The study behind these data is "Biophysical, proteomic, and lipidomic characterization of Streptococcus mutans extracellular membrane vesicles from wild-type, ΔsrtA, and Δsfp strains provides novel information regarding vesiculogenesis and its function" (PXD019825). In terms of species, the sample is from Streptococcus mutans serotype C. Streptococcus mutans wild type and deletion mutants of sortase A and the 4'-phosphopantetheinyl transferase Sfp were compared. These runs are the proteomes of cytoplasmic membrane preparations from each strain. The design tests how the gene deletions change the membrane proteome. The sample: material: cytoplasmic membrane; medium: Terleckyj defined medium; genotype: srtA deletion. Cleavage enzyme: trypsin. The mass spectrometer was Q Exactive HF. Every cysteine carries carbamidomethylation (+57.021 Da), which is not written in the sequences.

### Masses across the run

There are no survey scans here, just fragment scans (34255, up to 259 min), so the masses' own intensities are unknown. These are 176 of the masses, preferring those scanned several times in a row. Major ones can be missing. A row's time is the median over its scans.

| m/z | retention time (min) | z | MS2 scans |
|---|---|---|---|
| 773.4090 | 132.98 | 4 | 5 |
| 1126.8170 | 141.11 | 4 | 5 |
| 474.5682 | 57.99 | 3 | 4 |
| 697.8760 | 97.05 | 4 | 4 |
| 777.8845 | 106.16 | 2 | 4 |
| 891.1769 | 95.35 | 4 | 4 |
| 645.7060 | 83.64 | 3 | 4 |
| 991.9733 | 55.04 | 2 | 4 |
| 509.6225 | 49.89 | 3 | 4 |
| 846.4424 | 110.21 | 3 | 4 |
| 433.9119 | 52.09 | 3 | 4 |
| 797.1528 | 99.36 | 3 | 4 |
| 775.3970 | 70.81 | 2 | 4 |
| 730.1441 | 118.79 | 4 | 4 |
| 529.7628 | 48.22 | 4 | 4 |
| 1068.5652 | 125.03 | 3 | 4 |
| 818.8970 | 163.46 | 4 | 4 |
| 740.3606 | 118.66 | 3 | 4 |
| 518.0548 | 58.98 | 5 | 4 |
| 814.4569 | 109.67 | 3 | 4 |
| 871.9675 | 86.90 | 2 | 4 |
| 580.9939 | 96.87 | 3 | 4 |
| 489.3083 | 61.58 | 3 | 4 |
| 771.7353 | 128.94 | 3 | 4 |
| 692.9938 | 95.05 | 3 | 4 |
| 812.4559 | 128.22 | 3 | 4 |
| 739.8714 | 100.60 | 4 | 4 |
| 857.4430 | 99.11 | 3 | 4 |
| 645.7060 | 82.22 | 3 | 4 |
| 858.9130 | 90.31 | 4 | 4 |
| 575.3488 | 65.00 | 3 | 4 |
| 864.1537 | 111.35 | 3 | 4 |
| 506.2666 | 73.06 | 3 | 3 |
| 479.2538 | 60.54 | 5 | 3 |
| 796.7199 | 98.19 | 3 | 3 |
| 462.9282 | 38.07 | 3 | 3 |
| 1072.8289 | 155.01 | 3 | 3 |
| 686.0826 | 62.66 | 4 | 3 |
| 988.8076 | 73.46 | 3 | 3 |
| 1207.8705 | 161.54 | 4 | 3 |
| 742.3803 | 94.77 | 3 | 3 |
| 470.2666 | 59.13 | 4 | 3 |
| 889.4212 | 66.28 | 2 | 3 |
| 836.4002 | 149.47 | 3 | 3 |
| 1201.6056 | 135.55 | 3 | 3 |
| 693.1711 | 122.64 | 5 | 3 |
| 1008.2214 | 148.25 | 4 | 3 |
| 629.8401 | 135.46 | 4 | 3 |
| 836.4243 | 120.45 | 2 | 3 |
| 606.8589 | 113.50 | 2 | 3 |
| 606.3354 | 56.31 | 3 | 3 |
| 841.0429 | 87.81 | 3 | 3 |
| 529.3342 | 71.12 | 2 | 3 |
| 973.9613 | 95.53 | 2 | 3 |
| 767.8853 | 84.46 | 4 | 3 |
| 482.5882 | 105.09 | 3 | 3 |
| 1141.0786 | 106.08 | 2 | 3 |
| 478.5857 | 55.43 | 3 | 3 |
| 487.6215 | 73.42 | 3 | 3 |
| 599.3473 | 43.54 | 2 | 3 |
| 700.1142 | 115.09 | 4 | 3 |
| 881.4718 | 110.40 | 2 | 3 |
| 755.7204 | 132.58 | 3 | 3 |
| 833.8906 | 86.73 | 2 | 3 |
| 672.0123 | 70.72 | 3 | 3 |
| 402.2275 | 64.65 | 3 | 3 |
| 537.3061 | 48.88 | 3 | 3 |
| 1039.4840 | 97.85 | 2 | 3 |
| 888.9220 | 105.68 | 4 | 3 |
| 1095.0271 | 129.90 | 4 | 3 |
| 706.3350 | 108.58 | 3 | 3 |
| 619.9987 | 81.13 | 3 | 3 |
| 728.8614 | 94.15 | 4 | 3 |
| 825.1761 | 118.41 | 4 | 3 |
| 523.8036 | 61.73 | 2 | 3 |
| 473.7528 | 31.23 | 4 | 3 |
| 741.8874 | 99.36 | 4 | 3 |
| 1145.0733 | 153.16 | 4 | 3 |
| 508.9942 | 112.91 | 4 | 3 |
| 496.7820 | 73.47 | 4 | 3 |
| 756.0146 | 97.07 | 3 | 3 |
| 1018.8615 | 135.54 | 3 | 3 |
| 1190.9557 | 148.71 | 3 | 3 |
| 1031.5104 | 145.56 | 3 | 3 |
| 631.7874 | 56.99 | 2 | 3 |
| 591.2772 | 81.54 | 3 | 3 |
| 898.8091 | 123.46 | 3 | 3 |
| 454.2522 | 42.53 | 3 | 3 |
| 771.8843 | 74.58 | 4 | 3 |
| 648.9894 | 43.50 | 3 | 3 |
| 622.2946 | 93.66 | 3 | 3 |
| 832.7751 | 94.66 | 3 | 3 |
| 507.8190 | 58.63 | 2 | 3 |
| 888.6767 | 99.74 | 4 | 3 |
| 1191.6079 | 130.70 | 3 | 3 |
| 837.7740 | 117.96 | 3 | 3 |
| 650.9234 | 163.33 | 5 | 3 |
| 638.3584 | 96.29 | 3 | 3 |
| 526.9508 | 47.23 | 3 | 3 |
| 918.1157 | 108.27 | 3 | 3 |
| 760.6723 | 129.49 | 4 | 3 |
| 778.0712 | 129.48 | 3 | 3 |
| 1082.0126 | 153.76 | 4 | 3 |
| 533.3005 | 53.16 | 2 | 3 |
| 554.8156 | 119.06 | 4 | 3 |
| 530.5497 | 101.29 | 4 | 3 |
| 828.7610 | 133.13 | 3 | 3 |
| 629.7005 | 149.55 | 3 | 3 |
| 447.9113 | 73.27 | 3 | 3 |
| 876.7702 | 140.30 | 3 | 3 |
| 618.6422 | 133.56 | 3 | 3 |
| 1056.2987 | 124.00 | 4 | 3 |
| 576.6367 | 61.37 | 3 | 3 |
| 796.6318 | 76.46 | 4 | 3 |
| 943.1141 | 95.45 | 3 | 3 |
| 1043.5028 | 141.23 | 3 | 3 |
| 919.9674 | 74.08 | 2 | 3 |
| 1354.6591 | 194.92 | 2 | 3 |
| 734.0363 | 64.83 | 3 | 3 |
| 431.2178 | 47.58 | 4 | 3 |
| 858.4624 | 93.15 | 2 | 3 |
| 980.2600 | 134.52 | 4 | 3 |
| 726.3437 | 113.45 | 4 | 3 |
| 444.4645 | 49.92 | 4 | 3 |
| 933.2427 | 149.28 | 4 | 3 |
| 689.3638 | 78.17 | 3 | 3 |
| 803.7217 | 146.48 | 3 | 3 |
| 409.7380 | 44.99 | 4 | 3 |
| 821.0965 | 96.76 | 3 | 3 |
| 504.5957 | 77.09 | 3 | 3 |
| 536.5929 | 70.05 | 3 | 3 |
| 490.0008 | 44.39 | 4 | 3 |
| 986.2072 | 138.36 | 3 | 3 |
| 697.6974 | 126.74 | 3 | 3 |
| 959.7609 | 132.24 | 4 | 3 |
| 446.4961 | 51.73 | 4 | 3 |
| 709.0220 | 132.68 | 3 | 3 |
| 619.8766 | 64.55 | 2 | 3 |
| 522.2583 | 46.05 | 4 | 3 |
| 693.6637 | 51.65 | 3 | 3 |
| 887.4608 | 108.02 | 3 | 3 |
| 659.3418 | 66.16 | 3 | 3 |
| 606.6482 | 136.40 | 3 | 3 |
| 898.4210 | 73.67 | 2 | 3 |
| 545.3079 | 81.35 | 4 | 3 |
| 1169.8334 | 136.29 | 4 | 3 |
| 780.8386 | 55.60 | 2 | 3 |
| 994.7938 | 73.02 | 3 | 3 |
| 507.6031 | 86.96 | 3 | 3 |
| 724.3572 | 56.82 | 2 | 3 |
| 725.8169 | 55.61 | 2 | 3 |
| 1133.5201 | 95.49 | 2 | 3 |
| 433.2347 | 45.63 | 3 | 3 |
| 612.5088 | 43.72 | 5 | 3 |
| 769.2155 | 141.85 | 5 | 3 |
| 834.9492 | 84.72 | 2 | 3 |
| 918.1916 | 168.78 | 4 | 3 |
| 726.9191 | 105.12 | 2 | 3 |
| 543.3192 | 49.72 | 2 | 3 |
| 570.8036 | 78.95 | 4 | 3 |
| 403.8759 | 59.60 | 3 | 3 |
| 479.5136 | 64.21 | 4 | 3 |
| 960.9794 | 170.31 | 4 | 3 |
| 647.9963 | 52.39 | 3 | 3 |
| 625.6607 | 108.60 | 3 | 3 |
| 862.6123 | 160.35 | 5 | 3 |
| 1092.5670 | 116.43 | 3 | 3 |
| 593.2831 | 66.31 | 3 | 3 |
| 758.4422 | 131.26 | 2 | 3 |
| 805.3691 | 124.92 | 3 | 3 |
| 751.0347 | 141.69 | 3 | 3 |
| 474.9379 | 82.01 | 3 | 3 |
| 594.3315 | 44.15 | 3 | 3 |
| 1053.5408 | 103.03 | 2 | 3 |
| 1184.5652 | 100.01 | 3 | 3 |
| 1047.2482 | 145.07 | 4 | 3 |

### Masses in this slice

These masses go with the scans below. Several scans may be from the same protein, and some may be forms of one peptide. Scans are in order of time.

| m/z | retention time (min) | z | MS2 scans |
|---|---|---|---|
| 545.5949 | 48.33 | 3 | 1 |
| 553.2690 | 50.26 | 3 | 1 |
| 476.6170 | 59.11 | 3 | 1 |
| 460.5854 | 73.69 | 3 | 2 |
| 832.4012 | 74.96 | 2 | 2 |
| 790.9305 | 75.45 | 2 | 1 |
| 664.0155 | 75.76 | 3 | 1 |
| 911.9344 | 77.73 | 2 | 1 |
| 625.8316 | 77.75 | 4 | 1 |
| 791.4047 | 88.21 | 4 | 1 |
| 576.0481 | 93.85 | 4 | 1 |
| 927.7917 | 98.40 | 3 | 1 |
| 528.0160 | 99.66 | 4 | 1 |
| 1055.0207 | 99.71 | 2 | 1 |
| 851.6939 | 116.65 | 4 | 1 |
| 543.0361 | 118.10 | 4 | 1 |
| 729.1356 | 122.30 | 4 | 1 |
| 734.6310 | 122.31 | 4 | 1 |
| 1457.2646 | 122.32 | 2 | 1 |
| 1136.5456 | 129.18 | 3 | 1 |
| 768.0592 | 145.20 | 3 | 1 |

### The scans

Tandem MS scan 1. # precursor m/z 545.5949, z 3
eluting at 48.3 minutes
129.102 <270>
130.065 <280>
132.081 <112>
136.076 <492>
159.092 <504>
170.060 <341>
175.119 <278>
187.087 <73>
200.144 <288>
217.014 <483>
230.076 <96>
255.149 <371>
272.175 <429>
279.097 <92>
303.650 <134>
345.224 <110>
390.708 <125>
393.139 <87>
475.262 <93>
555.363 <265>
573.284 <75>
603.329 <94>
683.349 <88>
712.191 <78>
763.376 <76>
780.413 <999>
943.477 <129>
Explained peaks:
y1 +R 175.119
y4 +QAT 475.262
y7 +PHA 780.413
y7++ 390.708
y8 +Y 943.477
a2 272.175
int. DN 230.076
int. YD 279.097
int. YDN 393.139
imm(Y) 136.076
imm(W) 159.092
Sequences that fit:
1) WLYDNYPHAQATR, probability 0.90

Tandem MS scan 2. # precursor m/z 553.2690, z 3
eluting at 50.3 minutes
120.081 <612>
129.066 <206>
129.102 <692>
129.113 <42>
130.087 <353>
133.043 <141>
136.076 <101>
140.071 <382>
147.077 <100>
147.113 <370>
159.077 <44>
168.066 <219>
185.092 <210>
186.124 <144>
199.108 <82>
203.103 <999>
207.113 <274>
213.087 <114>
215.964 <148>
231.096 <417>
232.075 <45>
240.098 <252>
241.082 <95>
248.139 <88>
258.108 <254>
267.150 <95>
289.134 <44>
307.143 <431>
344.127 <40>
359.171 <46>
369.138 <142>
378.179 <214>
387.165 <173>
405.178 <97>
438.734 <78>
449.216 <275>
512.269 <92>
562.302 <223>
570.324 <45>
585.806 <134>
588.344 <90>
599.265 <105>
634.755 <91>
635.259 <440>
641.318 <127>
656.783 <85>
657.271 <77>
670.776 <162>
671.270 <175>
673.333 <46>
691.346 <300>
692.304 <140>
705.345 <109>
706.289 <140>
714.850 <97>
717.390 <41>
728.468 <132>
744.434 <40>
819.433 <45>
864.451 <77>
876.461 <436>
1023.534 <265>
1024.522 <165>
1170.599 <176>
Explained peaks:
y1 +K 147.113
y2 +C 307.143
y3 +A 378.179
y4 +A 449.216
y5 +L 562.302
y6 +E 691.346
y7 +K 819.433
y8 +G 876.461
y8++ 438.734
y9 +F 1023.534
y9++ 512.269
y10 +F 1170.599
y10++ 585.806
b2 +TE 231.096
b5 +EQF 635.259
y1-H2O 129.102
y1-NH3 130.087
y2-H2O 289.134
y6-H2O 673.333
y11-NH3++ 641.318
y12-H2O++ 705.345
b2-H2O 213.087
a2 203.103
int. GK 186.124
int. AC 232.075
int. EQ-H2O 240.098
int. EQ 258.108
int. EQF-H2O 387.165
int. EQF 405.178
imm(F) 120.081
imm(C(cam)) 133.043
Sequences that fit:
1) TEEQFFGKELAACK, probability 0.99

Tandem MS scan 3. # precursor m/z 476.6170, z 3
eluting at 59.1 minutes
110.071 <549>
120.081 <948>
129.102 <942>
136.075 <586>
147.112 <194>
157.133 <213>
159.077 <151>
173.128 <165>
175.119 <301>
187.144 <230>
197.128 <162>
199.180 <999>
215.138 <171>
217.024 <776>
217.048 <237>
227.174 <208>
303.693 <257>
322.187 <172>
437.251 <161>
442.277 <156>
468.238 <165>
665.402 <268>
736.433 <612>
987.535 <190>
Explained peaks:
y1 +R 175.119
y5 665.402
y6 +A 736.433
y7++ +H 437.251
y8 +N 987.535
b2 +LL 227.174
a2 199.180
int. IT-CO 187.144
int. IT-H2O 197.128
int. IT 215.138
imm(H) 110.071
imm(Y) 136.075
Sequences that fit:
1) LLITNHAYLLTR, probability 0.99

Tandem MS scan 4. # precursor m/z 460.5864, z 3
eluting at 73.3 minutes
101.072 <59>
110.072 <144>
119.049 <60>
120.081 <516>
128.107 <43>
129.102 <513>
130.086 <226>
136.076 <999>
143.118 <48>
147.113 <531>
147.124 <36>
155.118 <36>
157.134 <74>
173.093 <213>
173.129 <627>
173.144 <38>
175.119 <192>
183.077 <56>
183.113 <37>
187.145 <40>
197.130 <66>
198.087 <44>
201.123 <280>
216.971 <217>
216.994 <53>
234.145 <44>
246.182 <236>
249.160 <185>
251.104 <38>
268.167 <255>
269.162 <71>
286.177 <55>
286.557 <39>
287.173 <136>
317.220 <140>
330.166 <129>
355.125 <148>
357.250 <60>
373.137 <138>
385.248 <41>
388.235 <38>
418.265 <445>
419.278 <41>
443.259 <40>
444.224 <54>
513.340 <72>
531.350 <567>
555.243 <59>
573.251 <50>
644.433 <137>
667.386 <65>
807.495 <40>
Explained peaks:
y1 +K 147.113
y2 +V 246.182
y3 +A 317.220
y4 +T 418.265
y5 +L 531.350
y6 +L 644.433
y7 +Y 807.495
b2 +TV 201.123
b3 +E 330.166
b6 +AGD 573.251
y1-H2O 129.102
y1-NH3 130.086
y5-H2O 513.340
b2-H2O 183.113
b6-H2O 555.243
a2 173.129
int. TA 173.093
int. LTA-H2O 268.167
int. LTA 286.177
int. EAGD 373.137
imm(Y) 136.076
Sequences that fit:
1) TVEAGDYLLTAVK, probability 0.99

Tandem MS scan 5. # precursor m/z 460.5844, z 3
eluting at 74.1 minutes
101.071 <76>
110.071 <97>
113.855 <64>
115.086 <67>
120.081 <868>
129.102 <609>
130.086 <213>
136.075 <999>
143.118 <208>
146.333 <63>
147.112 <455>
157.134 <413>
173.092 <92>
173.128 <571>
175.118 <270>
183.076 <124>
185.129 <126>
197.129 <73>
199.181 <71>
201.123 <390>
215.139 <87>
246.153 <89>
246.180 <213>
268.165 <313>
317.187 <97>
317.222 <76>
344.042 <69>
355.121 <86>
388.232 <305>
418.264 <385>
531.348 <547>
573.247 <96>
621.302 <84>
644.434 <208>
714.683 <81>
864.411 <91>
Same precursor as scan 4. Recurring here: scan 4's b2, b6, y1, y2, y4, y5 and y6.
Explained peaks:
y1 +K 147.112
y2 +V 246.180
y4 +TA 418.264
y5 +L 531.348
y6 +L 644.434
b2 +TV 201.123
b6 573.247
y1-H2O 129.102
y1-NH3 130.086
a2 173.128
int. TA 173.092
int. LT-H2O 197.129
int. LT 215.139
imm(Y) 136.075
Sequences that fit:
1) TVEAGDYLLTAVK, probability 0.99

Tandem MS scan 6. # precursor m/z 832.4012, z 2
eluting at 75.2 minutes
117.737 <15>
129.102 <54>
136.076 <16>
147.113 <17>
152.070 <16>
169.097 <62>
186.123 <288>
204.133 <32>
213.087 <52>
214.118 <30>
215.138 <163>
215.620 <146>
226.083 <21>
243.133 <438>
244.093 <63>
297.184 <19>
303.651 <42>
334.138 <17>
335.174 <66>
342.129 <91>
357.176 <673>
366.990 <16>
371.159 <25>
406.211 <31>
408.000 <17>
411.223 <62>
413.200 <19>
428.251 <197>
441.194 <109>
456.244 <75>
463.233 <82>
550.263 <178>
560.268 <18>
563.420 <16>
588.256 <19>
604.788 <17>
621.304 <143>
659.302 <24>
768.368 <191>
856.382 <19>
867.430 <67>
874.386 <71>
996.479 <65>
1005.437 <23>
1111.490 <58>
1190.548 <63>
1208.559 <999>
Explained peaks:
y1 +K 147.113
y2 +G 204.133
y3 +M 335.174
y4 +A 406.211
y5 +G 463.233
y6 +S 550.263
y7 +A 621.304
y8 +F 768.368
y9 +V 867.430
y10 +E 996.479
y12 +PD 1208.559
y12++ 604.788
b2 +LE 243.133
b3 +N 357.176
b4 +V 456.244
y1-H2O 129.102
y2-H2O 186.123
y12-H2O 1190.548
a2 215.138
a4 428.251
int. PD 213.087
int. NV 214.118
int. EN-H2O 226.083
int. EN 244.093
int. PDE 342.129
int. VPDE 441.194
int. PDEVFA 659.302
Sequences that fit:
1) LENVPDEVFASGAMGK, probability 0.99

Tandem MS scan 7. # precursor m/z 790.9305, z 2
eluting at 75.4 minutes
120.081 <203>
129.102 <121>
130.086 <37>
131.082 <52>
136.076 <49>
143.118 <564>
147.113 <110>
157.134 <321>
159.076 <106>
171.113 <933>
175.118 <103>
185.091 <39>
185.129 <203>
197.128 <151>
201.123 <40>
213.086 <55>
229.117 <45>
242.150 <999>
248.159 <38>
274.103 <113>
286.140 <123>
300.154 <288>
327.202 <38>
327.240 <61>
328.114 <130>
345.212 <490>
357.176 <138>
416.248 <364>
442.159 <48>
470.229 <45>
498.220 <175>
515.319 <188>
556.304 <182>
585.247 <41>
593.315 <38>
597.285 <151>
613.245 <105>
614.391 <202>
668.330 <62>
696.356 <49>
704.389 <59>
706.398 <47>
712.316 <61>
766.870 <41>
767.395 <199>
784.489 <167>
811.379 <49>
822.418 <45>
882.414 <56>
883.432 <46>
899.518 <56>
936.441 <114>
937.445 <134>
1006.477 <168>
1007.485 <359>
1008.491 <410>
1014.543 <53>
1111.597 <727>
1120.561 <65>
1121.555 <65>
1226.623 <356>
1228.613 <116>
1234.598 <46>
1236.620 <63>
Explained peaks:
y1 +K 147.113
y2 +T 248.159
y3 +P 345.212
y4 +A 416.248
y5 +V 515.319
y6 +V 614.391
y8 +GI 784.489
y9 +D 899.518
y10 +D 1014.543
y11 +P 1111.597
y11++ 556.304
y12 +D 1226.623
b2 +GI 171.113
b3 +A 242.150
y1-H2O 129.102
y1-NH3 130.086
y3-H2O 327.202
a2 143.118
int. IA-CO 157.134
int. DP-CO 185.091
int. IA 185.129
int. ID-CO 201.123
int. DP 213.086
int. ID 229.117
int. DGI 286.140
int. AID 300.154
int. DPD 328.114
int. PDDGI 498.220
int. PDDGIV 597.285
Sequences that fit:
1) GIAIDPDDGIVVAPTK, probability 0.99

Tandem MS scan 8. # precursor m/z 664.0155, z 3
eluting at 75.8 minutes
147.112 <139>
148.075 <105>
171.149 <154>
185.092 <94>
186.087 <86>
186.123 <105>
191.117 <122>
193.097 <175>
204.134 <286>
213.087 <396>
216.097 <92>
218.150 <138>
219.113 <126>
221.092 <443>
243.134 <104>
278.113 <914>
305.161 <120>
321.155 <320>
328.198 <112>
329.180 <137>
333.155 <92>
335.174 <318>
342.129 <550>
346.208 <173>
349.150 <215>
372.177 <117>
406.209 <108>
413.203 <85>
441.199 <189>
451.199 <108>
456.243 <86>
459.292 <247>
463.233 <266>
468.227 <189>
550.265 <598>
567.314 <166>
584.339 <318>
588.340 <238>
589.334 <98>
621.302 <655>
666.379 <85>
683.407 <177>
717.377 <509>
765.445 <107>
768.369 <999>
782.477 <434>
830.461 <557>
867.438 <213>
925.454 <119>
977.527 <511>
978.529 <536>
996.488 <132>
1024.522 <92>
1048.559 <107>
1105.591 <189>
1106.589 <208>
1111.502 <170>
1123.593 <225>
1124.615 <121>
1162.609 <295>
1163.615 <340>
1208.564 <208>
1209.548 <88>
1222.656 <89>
Compared with scan 6, this peptide measures about 326.24 Da heavier. Recurring here: that scan's y4, y5, y6, y7, y8, y9, y10 and y12. Shifted by that mass: scan 6's b3 to 683.407 (b6 here), b4 to 782.477 (b7 here).
Explained peaks:
y1 +K 147.112
y2 +G 204.134
y3 +M 335.174
y4 +A 406.209
y5 +G 463.233
y6 +S 550.265
y7 +A 621.302
y8 +F 768.369
y9 +V 867.438
y10 +E 996.488
y11 +D 1111.502
y12 +P 1208.564
b6 683.407
b7 +V 782.477
b10 +PDE 1123.593
b11 +V 1222.656
y2-H2O 186.123
b6-NH3 666.379
b7-NH3 765.445
b9-NH3 977.527
b10-H2O 1105.591
a2 171.149
int. PD-CO 185.092
int. FA-CO 191.117
int. PD 213.087
int. ASG 216.097
int. FA 219.113
int. LE 243.134
int. PDE 342.129
int. VPDE 441.199
int. LENV 456.243
b9-NH3 isotope 978.529
b10-H2O isotope 1106.589
Sequences that fit:
1) VVKLENVPDEVFASGAMGK, probability 0.99
Probably mixed in: YGGAFLEELQAK (2+, m/z 663.34): y2 218.150, b2 221.092, b3 278.113, y3 346.208, b4 349.150, y4 459.292, y6 717.377, y7 830.461, y9 1048.559, y11 1162.609

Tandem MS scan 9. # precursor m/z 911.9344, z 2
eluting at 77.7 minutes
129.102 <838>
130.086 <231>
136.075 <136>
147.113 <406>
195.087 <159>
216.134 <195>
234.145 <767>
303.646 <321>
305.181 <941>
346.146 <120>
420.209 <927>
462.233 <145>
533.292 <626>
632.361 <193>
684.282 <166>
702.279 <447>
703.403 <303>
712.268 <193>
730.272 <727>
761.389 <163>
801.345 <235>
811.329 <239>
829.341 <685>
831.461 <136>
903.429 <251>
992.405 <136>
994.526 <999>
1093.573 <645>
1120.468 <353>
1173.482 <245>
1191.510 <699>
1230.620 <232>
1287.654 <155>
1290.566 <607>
Explained peaks:
y1 +K 147.113
y2 +S 234.145
y3 +A 305.181
y4 +D 420.209
y5 +I 533.292
y6 +V 632.361
y7 +A 703.403
y8 +Q 831.461
y9 +Y 994.526
y10 +V 1093.573
y12 +GH 1287.654
y14++ +SF 761.389
b7 730.272
b8 +V 829.341
b9 +Y 992.405
b10 +Q 1120.468
b11 +A 1191.510
b12 +V 1290.566
y1-H2O 129.102
y1-NH3 130.086
y2-H2O 216.134
b7-H2O 712.268
b8-H2O 811.329
b11-H2O 1173.482
a7 702.279
p-NH3++ 903.429
int. GH 195.087
int. VYQA 462.233
imm(Y) 136.075
Sequences that fit:
1) EGDSFGHVYQAVIDASK, probability 0.99

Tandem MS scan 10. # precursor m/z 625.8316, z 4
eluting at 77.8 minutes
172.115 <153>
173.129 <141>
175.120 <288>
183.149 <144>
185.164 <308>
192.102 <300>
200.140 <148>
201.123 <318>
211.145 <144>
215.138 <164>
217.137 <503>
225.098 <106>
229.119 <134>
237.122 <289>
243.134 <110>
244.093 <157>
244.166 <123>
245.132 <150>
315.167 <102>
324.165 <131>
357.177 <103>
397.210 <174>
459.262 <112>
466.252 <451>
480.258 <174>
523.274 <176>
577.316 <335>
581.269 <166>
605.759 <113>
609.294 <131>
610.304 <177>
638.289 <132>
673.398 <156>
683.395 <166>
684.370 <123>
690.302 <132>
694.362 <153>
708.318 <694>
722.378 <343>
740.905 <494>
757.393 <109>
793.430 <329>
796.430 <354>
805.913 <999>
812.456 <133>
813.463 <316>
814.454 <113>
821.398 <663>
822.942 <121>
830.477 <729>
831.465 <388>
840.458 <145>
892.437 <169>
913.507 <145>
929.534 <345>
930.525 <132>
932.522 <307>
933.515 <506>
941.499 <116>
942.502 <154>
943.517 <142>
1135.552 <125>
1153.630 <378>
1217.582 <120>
Explained peaks:
y8 830.477
y9 +V 929.534
y11 +SH 1153.630
y11++ 577.316
y13++ +IV 683.395
y14++ +D 740.905
y16++ +AQ 840.458
b2 +AK 200.140
b3 +D 315.167
b6 +YTE 708.318
b7 +L 821.398
b8 +A 892.437
y8-H2O 812.456
y15-NH3++ 796.430
y16-H2O++ 831.465
b6-H2O 690.302
int. VSH 324.165
int. QDI 357.177
Sequences that fit:
1) AKDYTELAQDIVSHVGGKDNIVK, probability 0.90

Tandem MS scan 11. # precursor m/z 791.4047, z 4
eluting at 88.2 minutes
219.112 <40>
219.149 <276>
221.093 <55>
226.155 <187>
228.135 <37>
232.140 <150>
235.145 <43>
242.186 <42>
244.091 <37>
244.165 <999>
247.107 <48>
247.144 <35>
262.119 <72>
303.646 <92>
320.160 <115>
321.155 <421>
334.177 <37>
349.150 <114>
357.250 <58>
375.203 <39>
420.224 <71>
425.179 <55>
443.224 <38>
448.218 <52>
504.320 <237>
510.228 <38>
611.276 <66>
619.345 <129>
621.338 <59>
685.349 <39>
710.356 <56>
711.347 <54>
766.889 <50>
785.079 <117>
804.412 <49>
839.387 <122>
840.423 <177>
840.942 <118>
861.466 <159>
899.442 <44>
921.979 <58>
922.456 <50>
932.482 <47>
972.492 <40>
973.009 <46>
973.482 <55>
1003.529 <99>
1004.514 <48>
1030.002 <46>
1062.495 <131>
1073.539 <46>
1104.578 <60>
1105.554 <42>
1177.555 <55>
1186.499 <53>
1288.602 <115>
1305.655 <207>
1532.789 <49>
Explained peaks: none
Sequences that fit: no peptide assigned
Several fragments fit a peptide of similar m/z: GAGYVLKDQATNTYFNISDNKEINFLPK (4+, m/z 790.91): y2 244.165, b4 349.150, y3 357.250, b5 448.218, y4 504.320, b9 932.482

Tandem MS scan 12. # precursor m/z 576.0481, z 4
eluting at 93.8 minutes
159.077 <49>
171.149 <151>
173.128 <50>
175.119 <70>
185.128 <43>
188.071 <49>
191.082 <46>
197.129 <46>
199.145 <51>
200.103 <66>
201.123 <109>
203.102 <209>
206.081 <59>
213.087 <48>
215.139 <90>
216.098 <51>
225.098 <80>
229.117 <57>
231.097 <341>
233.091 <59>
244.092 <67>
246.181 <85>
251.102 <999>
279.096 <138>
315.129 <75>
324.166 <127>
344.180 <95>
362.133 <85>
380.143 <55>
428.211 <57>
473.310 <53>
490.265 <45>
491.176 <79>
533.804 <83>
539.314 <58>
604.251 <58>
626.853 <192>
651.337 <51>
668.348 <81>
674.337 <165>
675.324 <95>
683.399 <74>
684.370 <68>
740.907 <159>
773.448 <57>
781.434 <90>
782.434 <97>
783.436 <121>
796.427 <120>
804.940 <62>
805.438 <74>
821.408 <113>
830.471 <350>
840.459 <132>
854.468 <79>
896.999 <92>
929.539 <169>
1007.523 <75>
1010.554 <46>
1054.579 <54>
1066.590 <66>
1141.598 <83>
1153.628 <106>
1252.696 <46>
Compared with scan 10, the neutral mass is about 199.13 Da lighter. The peaks in common include that scan's y8, y9, y11, y13++, y14++ and y16++.
Explained peaks:
y2 +VK 246.181
y4 +NI 473.310
y7 +GKD 773.448
y8 +G 830.471
y9 +V 929.539
y10 +H 1066.590
y10++ 533.804
y11 +S 1153.628
y12 +V 1252.696
y12++ 626.853
y13++ +I 683.399
y14++ +D 740.907
y15++ +Q 804.940
y16++ +A 840.459
y17++ +L 896.999
b2 +DY 279.096
b3 +T 380.143
y15-NH3++ 796.427
b3-H2O 362.133
b4-H2O 491.176
a2 251.102
int. LA 185.128
int. AQ 200.103
int. DI-CO 201.123
int. TE-CO 203.102
int. TE-H2O 213.087
int. QD-CO 216.098
int. SH 225.098
int. DI 229.117
int. TE 231.097
int. QD 244.092
int. AQD 315.129
int. VSH 324.166
int. TEL 344.180
int. LAQD 428.211
y15++ isotope 805.438
Sequences that fit:
1) DYTELAQDIVSHVGGKDNIVK, probability 0.99

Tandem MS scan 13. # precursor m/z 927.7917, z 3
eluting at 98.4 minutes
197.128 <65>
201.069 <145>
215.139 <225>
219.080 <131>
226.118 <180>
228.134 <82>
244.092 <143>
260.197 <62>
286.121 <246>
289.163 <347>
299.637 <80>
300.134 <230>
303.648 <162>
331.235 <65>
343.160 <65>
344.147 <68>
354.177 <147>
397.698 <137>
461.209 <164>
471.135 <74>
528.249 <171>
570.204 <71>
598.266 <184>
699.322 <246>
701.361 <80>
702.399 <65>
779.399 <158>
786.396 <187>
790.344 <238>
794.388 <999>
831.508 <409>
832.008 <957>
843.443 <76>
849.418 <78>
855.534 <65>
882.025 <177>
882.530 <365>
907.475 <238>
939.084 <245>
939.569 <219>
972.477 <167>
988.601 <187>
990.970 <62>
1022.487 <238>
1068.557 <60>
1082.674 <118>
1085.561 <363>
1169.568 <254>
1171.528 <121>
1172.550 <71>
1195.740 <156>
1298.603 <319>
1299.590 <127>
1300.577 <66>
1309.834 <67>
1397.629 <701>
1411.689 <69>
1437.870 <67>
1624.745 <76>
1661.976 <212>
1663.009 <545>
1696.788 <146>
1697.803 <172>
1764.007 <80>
Explained peaks:
y2 +NR 289.163
y4 +GD 461.209
y5 +H 598.266
y5++ 299.637
y7 +PV 794.388
y7++ 397.698
y8 +I 907.475
y10 +FD 1169.568
y11 +E 1298.603
y12 +I 1411.689
y15 +PGM 1696.788
b9 972.477
b10 +I 1085.561
a2 215.139
int. PGM 286.121
int. PGMIE 528.249
y15 isotope 1697.803
Sequences that fit:
1) ELAACKIDAIPGMIEFDIPVHGDNR, probability 0.90

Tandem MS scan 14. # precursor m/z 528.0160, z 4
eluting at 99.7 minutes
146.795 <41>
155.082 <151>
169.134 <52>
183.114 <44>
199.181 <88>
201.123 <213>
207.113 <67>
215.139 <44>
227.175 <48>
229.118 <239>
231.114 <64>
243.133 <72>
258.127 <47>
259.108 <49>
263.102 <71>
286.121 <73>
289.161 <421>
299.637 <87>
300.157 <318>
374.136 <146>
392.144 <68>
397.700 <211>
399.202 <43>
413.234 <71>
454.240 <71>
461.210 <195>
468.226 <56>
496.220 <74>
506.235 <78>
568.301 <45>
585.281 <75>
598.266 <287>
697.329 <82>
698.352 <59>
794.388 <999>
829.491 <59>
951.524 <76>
Relative to scan 13, the neutral mass is about 672.32 Da lighter. Shared peaks include scan 13's y2, y4, y5, y5++, y7 and y7++. Moved by the same mass: scan 13's b9 to 300.157 (b3 here), b10 to 413.234 (b4 here).
Explained peaks:
y2 +NR 289.161
y4 +GD 461.210
y5 +H 598.266
y5++ 299.637
y6 +V 697.329
y7 +P 794.388
y7++ 397.700
y8++ +I 454.240
y10++ +FD 585.281
b2 +ID 229.118
b3 +A 300.157
b4 +I 413.234
b7 +PGM 698.352
a2 201.123
int. PG 155.082
int. IE-CO 215.139
int. IE 243.133
int. FD 263.102
int. PGM 286.121
int. EFD-H2O 374.136
int. EFD 392.144
int. IPGM 399.202
int. PVHGD 506.235
Sequences that fit:
1) IDAIPGMIEFDIPVHGDNR, probability 0.99

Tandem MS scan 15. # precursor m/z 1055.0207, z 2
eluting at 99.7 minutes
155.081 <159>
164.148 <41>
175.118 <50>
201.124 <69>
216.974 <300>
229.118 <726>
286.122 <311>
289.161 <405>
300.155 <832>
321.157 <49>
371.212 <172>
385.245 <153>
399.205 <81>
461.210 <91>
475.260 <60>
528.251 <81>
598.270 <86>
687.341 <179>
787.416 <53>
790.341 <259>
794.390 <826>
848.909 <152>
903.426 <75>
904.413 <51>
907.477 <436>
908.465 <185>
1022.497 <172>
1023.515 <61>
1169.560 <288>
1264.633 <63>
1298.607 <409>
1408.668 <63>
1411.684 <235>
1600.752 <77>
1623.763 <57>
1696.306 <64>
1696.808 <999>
Same neutral mass as scan 14, in a different charge state and at about the same time. Recurring here: that scan's b2, b3, y2, y4, y5 and y7.
Explained peaks:
y1 +R 175.118
y2 +N 289.161
y4 +GD 461.210
y5 +H 598.270
y7 +PV 794.390
y8 +I 907.477
y9 +D 1022.497
y10 +F 1169.560
y11 +E 1298.607
y12 +I 1411.684
y15 +PGM 1696.808
y15++ 848.909
b2 +ID 229.118
b3 +A 300.155
a2 201.124
int. PG 155.081
int. PGM 286.122
int. IPGM 399.205
int. PGMIE 528.251
Sequences that fit:
1) IDAIPGMIEFDIPVHGDNR, probability 0.99

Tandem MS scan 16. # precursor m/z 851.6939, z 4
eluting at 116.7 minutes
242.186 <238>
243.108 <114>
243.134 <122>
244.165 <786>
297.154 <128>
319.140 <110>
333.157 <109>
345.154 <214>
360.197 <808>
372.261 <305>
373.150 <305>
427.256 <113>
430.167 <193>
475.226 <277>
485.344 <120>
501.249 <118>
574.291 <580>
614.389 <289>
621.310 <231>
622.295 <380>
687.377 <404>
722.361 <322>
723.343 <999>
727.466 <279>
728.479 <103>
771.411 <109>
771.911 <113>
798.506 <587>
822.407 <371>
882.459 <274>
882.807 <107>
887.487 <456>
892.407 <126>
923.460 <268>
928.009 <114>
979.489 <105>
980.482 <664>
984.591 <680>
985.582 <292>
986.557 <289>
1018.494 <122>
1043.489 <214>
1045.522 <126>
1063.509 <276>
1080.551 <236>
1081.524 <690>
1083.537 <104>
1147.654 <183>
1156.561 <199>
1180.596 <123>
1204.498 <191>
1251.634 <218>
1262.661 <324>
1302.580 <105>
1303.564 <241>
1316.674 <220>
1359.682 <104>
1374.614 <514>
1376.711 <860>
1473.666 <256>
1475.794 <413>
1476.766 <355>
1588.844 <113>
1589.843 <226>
Explained peaks:
y2 +PK 244.165
y3 +K 372.261
y4 +L 485.344
y5 +E 614.389
y6 +L 727.466
y7 +A 798.506
y8 +W 984.591
y9 +Y 1147.654
y10 +D 1262.661
y11 +N 1376.711
y12 +V 1475.794
y13 +L 1588.844
y11-NH3 1359.682
int. ANG 243.108
int. NGF 319.140
int. GFQ 333.157
int. ALEL 427.256
Sequences that fit:
1) GVANGFQVLSDKVSYSYLVNDYWALELKPK, probability 0.90

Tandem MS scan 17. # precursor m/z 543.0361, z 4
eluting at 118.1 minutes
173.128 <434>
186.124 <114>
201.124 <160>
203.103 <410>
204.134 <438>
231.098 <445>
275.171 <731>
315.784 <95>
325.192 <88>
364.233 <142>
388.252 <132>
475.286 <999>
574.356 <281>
Explained peaks:
y2 +GK 204.134
y3 +A 275.171
y4 +L 388.252
y5 +S 475.286
y6 +V 574.356
b2 +TE 231.098
y2-H2O 186.124
a2 203.103
int. TV-CO 173.128
int. TV 201.124
int. LIH 364.233
Sequences that fit:
1) TENGAEILIHIGMDTVSLAGK, probability 0.90

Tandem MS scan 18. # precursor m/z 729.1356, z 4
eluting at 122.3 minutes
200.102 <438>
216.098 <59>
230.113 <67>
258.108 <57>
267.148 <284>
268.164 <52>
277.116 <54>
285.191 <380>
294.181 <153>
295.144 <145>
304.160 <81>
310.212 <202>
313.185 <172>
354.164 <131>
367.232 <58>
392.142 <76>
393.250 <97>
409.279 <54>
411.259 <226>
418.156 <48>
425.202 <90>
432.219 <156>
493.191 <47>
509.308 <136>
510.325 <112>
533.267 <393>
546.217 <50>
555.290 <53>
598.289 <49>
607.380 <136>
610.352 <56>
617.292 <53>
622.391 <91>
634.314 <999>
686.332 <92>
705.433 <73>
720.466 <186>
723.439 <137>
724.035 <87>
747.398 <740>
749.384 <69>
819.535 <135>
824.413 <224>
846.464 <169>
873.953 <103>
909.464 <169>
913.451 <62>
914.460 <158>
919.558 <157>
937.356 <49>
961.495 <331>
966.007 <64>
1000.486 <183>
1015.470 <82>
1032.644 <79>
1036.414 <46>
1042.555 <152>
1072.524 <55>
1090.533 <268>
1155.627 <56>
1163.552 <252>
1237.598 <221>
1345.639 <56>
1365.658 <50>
Explained peaks:
y2 +ER 304.160
y3 +Q 432.219
y4 +T 533.267
y5 +T 634.314
y6 +L 747.398
y7 +V 846.464
y8 +D 961.495
y9 +E 1090.533
y10 +F 1237.598
y11 +Q 1365.658
b3 +AAG 200.102
b4 +L 313.185
b6 +PV 509.308
b7 +I 622.391
b8 +T 723.439
b10 +PV 919.558
b11 +I 1032.644
y5-NH3 617.292
y9-H2O 1072.524
b8-H2O 705.433
a4 285.191
int. TN 216.098
int. TQ 230.113
int. QE 258.108
int. GLP 268.164
int. FE 277.116
int. LPV 310.212
int. GLPV 367.232
int. FED 392.142
int. PVIV 409.279
int. PVIT 411.259
int. TNSD 418.156
int. PVIVT 510.325
int. PVITPV 607.380
Sequences that fit:
1) AAGLPVITPVIVTNSDQFEDVLTTQER, probability 0.99

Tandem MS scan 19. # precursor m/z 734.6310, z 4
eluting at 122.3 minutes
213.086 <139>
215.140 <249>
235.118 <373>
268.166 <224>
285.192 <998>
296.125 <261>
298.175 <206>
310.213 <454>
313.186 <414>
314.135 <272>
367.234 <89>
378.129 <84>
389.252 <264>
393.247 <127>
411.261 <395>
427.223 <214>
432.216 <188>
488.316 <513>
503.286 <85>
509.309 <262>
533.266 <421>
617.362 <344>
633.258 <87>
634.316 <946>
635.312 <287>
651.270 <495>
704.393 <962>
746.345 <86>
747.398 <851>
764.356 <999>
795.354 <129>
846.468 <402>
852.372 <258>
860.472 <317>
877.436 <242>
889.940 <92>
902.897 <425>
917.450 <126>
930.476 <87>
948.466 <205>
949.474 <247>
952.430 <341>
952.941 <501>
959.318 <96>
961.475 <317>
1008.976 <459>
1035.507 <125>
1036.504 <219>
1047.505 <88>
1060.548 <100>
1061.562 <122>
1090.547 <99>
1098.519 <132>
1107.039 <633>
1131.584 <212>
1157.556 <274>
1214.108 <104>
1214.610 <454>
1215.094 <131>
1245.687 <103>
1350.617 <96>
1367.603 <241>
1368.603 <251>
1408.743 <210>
Relative to scan 18, this peptide measures about 21.98 Da heavier. Shared peaks include that scan's b4, b6, y3, y4, y5, y6, y7 and y9.
Explained peaks:
y3 +QER 432.216
y4 +T 533.266
y5 +T 634.316
y6 +L 747.398
y7 +V 846.468
y9 +ED 1090.547
y13++ 795.354
y14++ +N 852.372
y15++ +T 902.897
y16++ +V 952.430
y17++ +I 1008.976
y19++ +PV 1107.039
y20++ +T 1157.556
y21++ +I 1214.108
b4 313.186
b6 +PV 509.309
y19-NH3++ 1098.519
a4 285.192
int. GLP 268.166
int. TPV 298.175
int. LPV 310.213
int. GLPV 367.234
int. PVIT 411.261
Sequences that fit:
1) AAGLPVITPVIVTNSDQFEDVLTTQER with a sodium ion in place of a proton (+21.982 Da) (unlocalised), probability 0.90

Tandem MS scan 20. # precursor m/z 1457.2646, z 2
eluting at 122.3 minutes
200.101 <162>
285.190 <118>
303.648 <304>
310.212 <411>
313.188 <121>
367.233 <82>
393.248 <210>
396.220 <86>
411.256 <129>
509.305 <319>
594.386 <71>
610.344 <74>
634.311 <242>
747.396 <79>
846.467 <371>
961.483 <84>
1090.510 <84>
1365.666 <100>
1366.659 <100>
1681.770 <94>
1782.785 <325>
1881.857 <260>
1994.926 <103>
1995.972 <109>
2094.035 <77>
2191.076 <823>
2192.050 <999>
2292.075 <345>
Same neutral mass as scan 18, in a different charge state and at about the same time. The peaks in common include that scan's b4, b6, y5, y6, y7, y8, y9 and y11.
Explained peaks:
y5 634.311
y6 +L 747.396
y7 +V 846.467
y8 +D 961.483
y9 +E 1090.510
y11 +QF 1365.666
y14 +NSD 1681.770
y15 +T 1782.785
y16 +V 1881.857
y17 +I 1994.926
y18 +V 2094.035
y19 +P 2191.076
b3 +AAG 200.101
b4 +L 313.188
b6 +PV 509.305
a4 285.190
int. LPV 310.212
int. GLPV 367.233
int. PVIT 411.256
y11 isotope 1366.659
Sequences that fit:
1) AAGLPVITPVIVTNSDQFEDVLTTQER, probability 0.99

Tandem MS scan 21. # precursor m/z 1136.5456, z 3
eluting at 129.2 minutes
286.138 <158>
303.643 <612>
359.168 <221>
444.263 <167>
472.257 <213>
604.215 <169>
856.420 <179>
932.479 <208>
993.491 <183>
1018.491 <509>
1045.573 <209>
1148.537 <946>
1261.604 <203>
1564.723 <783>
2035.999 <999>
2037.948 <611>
Explained peaks: none
Sequences that fit: unidentified

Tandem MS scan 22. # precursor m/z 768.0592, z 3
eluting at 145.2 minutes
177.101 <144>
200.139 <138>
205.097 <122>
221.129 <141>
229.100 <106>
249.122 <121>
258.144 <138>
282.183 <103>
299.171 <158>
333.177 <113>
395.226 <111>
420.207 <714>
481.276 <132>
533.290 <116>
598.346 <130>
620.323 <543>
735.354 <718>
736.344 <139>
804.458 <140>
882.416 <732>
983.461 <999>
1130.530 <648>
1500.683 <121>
Explained peaks:
y3 +GEK 333.177
y4 +S 420.207
y5 +I 533.290
y6 +S 620.323
y7 +D 735.354
y8 +F 882.416
y9 +T 983.461
y10 +F 1130.530
y2-H2O 258.144
b3-H2O 282.183
int. GF-CO 177.101
int. GF 205.097
int. FT-CO 221.129
int. FT 249.122
int. LAN 299.171
Sequences that fit:
1) VSLANLLGFEQFTFDSISGEK, probability 0.90

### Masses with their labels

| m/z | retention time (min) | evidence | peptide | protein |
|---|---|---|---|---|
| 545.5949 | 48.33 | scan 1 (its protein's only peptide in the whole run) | WLYDNYPHAQATR | miaA (rests on one peptide) |
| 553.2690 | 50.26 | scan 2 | TEEQFFGKELAACK | rmlC |
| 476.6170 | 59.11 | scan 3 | LLITNHAYLLTR | dinG |
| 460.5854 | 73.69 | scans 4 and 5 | TVEAGDYLLTAVK | bglP |
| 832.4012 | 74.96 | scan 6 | LENVPDEVFASGAMGK | bglP |
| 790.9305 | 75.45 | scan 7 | GIAIDPDDGIVVAPTK | bglP |
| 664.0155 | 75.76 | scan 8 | VVKLENVPDEVFASGAMGK | bglP |
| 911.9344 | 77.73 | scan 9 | EGDSFGHVYQAVIDASK | rmlC |
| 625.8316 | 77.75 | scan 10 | AKDYTELAQDIVSHVGGKDNIVK | bglP |
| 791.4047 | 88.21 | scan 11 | unassigned | - |
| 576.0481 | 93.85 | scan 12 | DYTELAQDIVSHVGGKDNIVK | bglP |
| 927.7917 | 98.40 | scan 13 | ELAACKIDAIPGMIEFDIPVHGDNR | rmlC |
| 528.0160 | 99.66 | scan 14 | IDAIPGMIEFDIPVHGDNR | rmlC |
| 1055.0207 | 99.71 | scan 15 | IDAIPGMIEFDIPVHGDNR | rmlC |
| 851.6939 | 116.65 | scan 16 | GVANGFQVLSDKVSYSYLVNDYWALELKPK | rmlC |
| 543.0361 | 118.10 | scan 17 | TENGAEILIHIGMDTVSLAGK | bglP |
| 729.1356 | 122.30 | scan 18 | AAGLPVITPVIVTNSDQFEDVLTTQER | bglP |
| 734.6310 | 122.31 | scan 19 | AAGLPVITPVIVTNSDQFEDVLTTQER, carrying a sodium ion in place of a proton (+21.982 Da) at an undetermined site | bglP |
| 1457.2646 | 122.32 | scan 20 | AAGLPVITPVIVTNSDQFEDVLTTQER | bglP |
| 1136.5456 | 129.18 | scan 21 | unassigned | - |
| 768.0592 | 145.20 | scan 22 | VSLANLLGFEQFTFDSISGEK | dinG |

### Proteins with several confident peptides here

- Scans 2, 9, 13, 14, 15 and 16: 5 peptides of dTDP-4-keto-L-rhamnose reductase (rmlC, P95779). These scans cover residues 2-34, 102-118 and 125-154 of its 198 residues.
- Scans 3 and 22: 2 peptides of 3'-5' exonuclease DinG (dinG, A0AAX1K382). These scans cover residues 438-449 and 611-631 of its 842 residues.
- Scans 4, 5, 6, 7, 8, 10, 12, 17, 18, 19 and 20: 8 peptides of PTS system sucrose-specific EIIBCA component (bglP, Q8DUF2). These scans cover residues 2-24, 506-540, 557-577 and 605-644 of its 644 residues.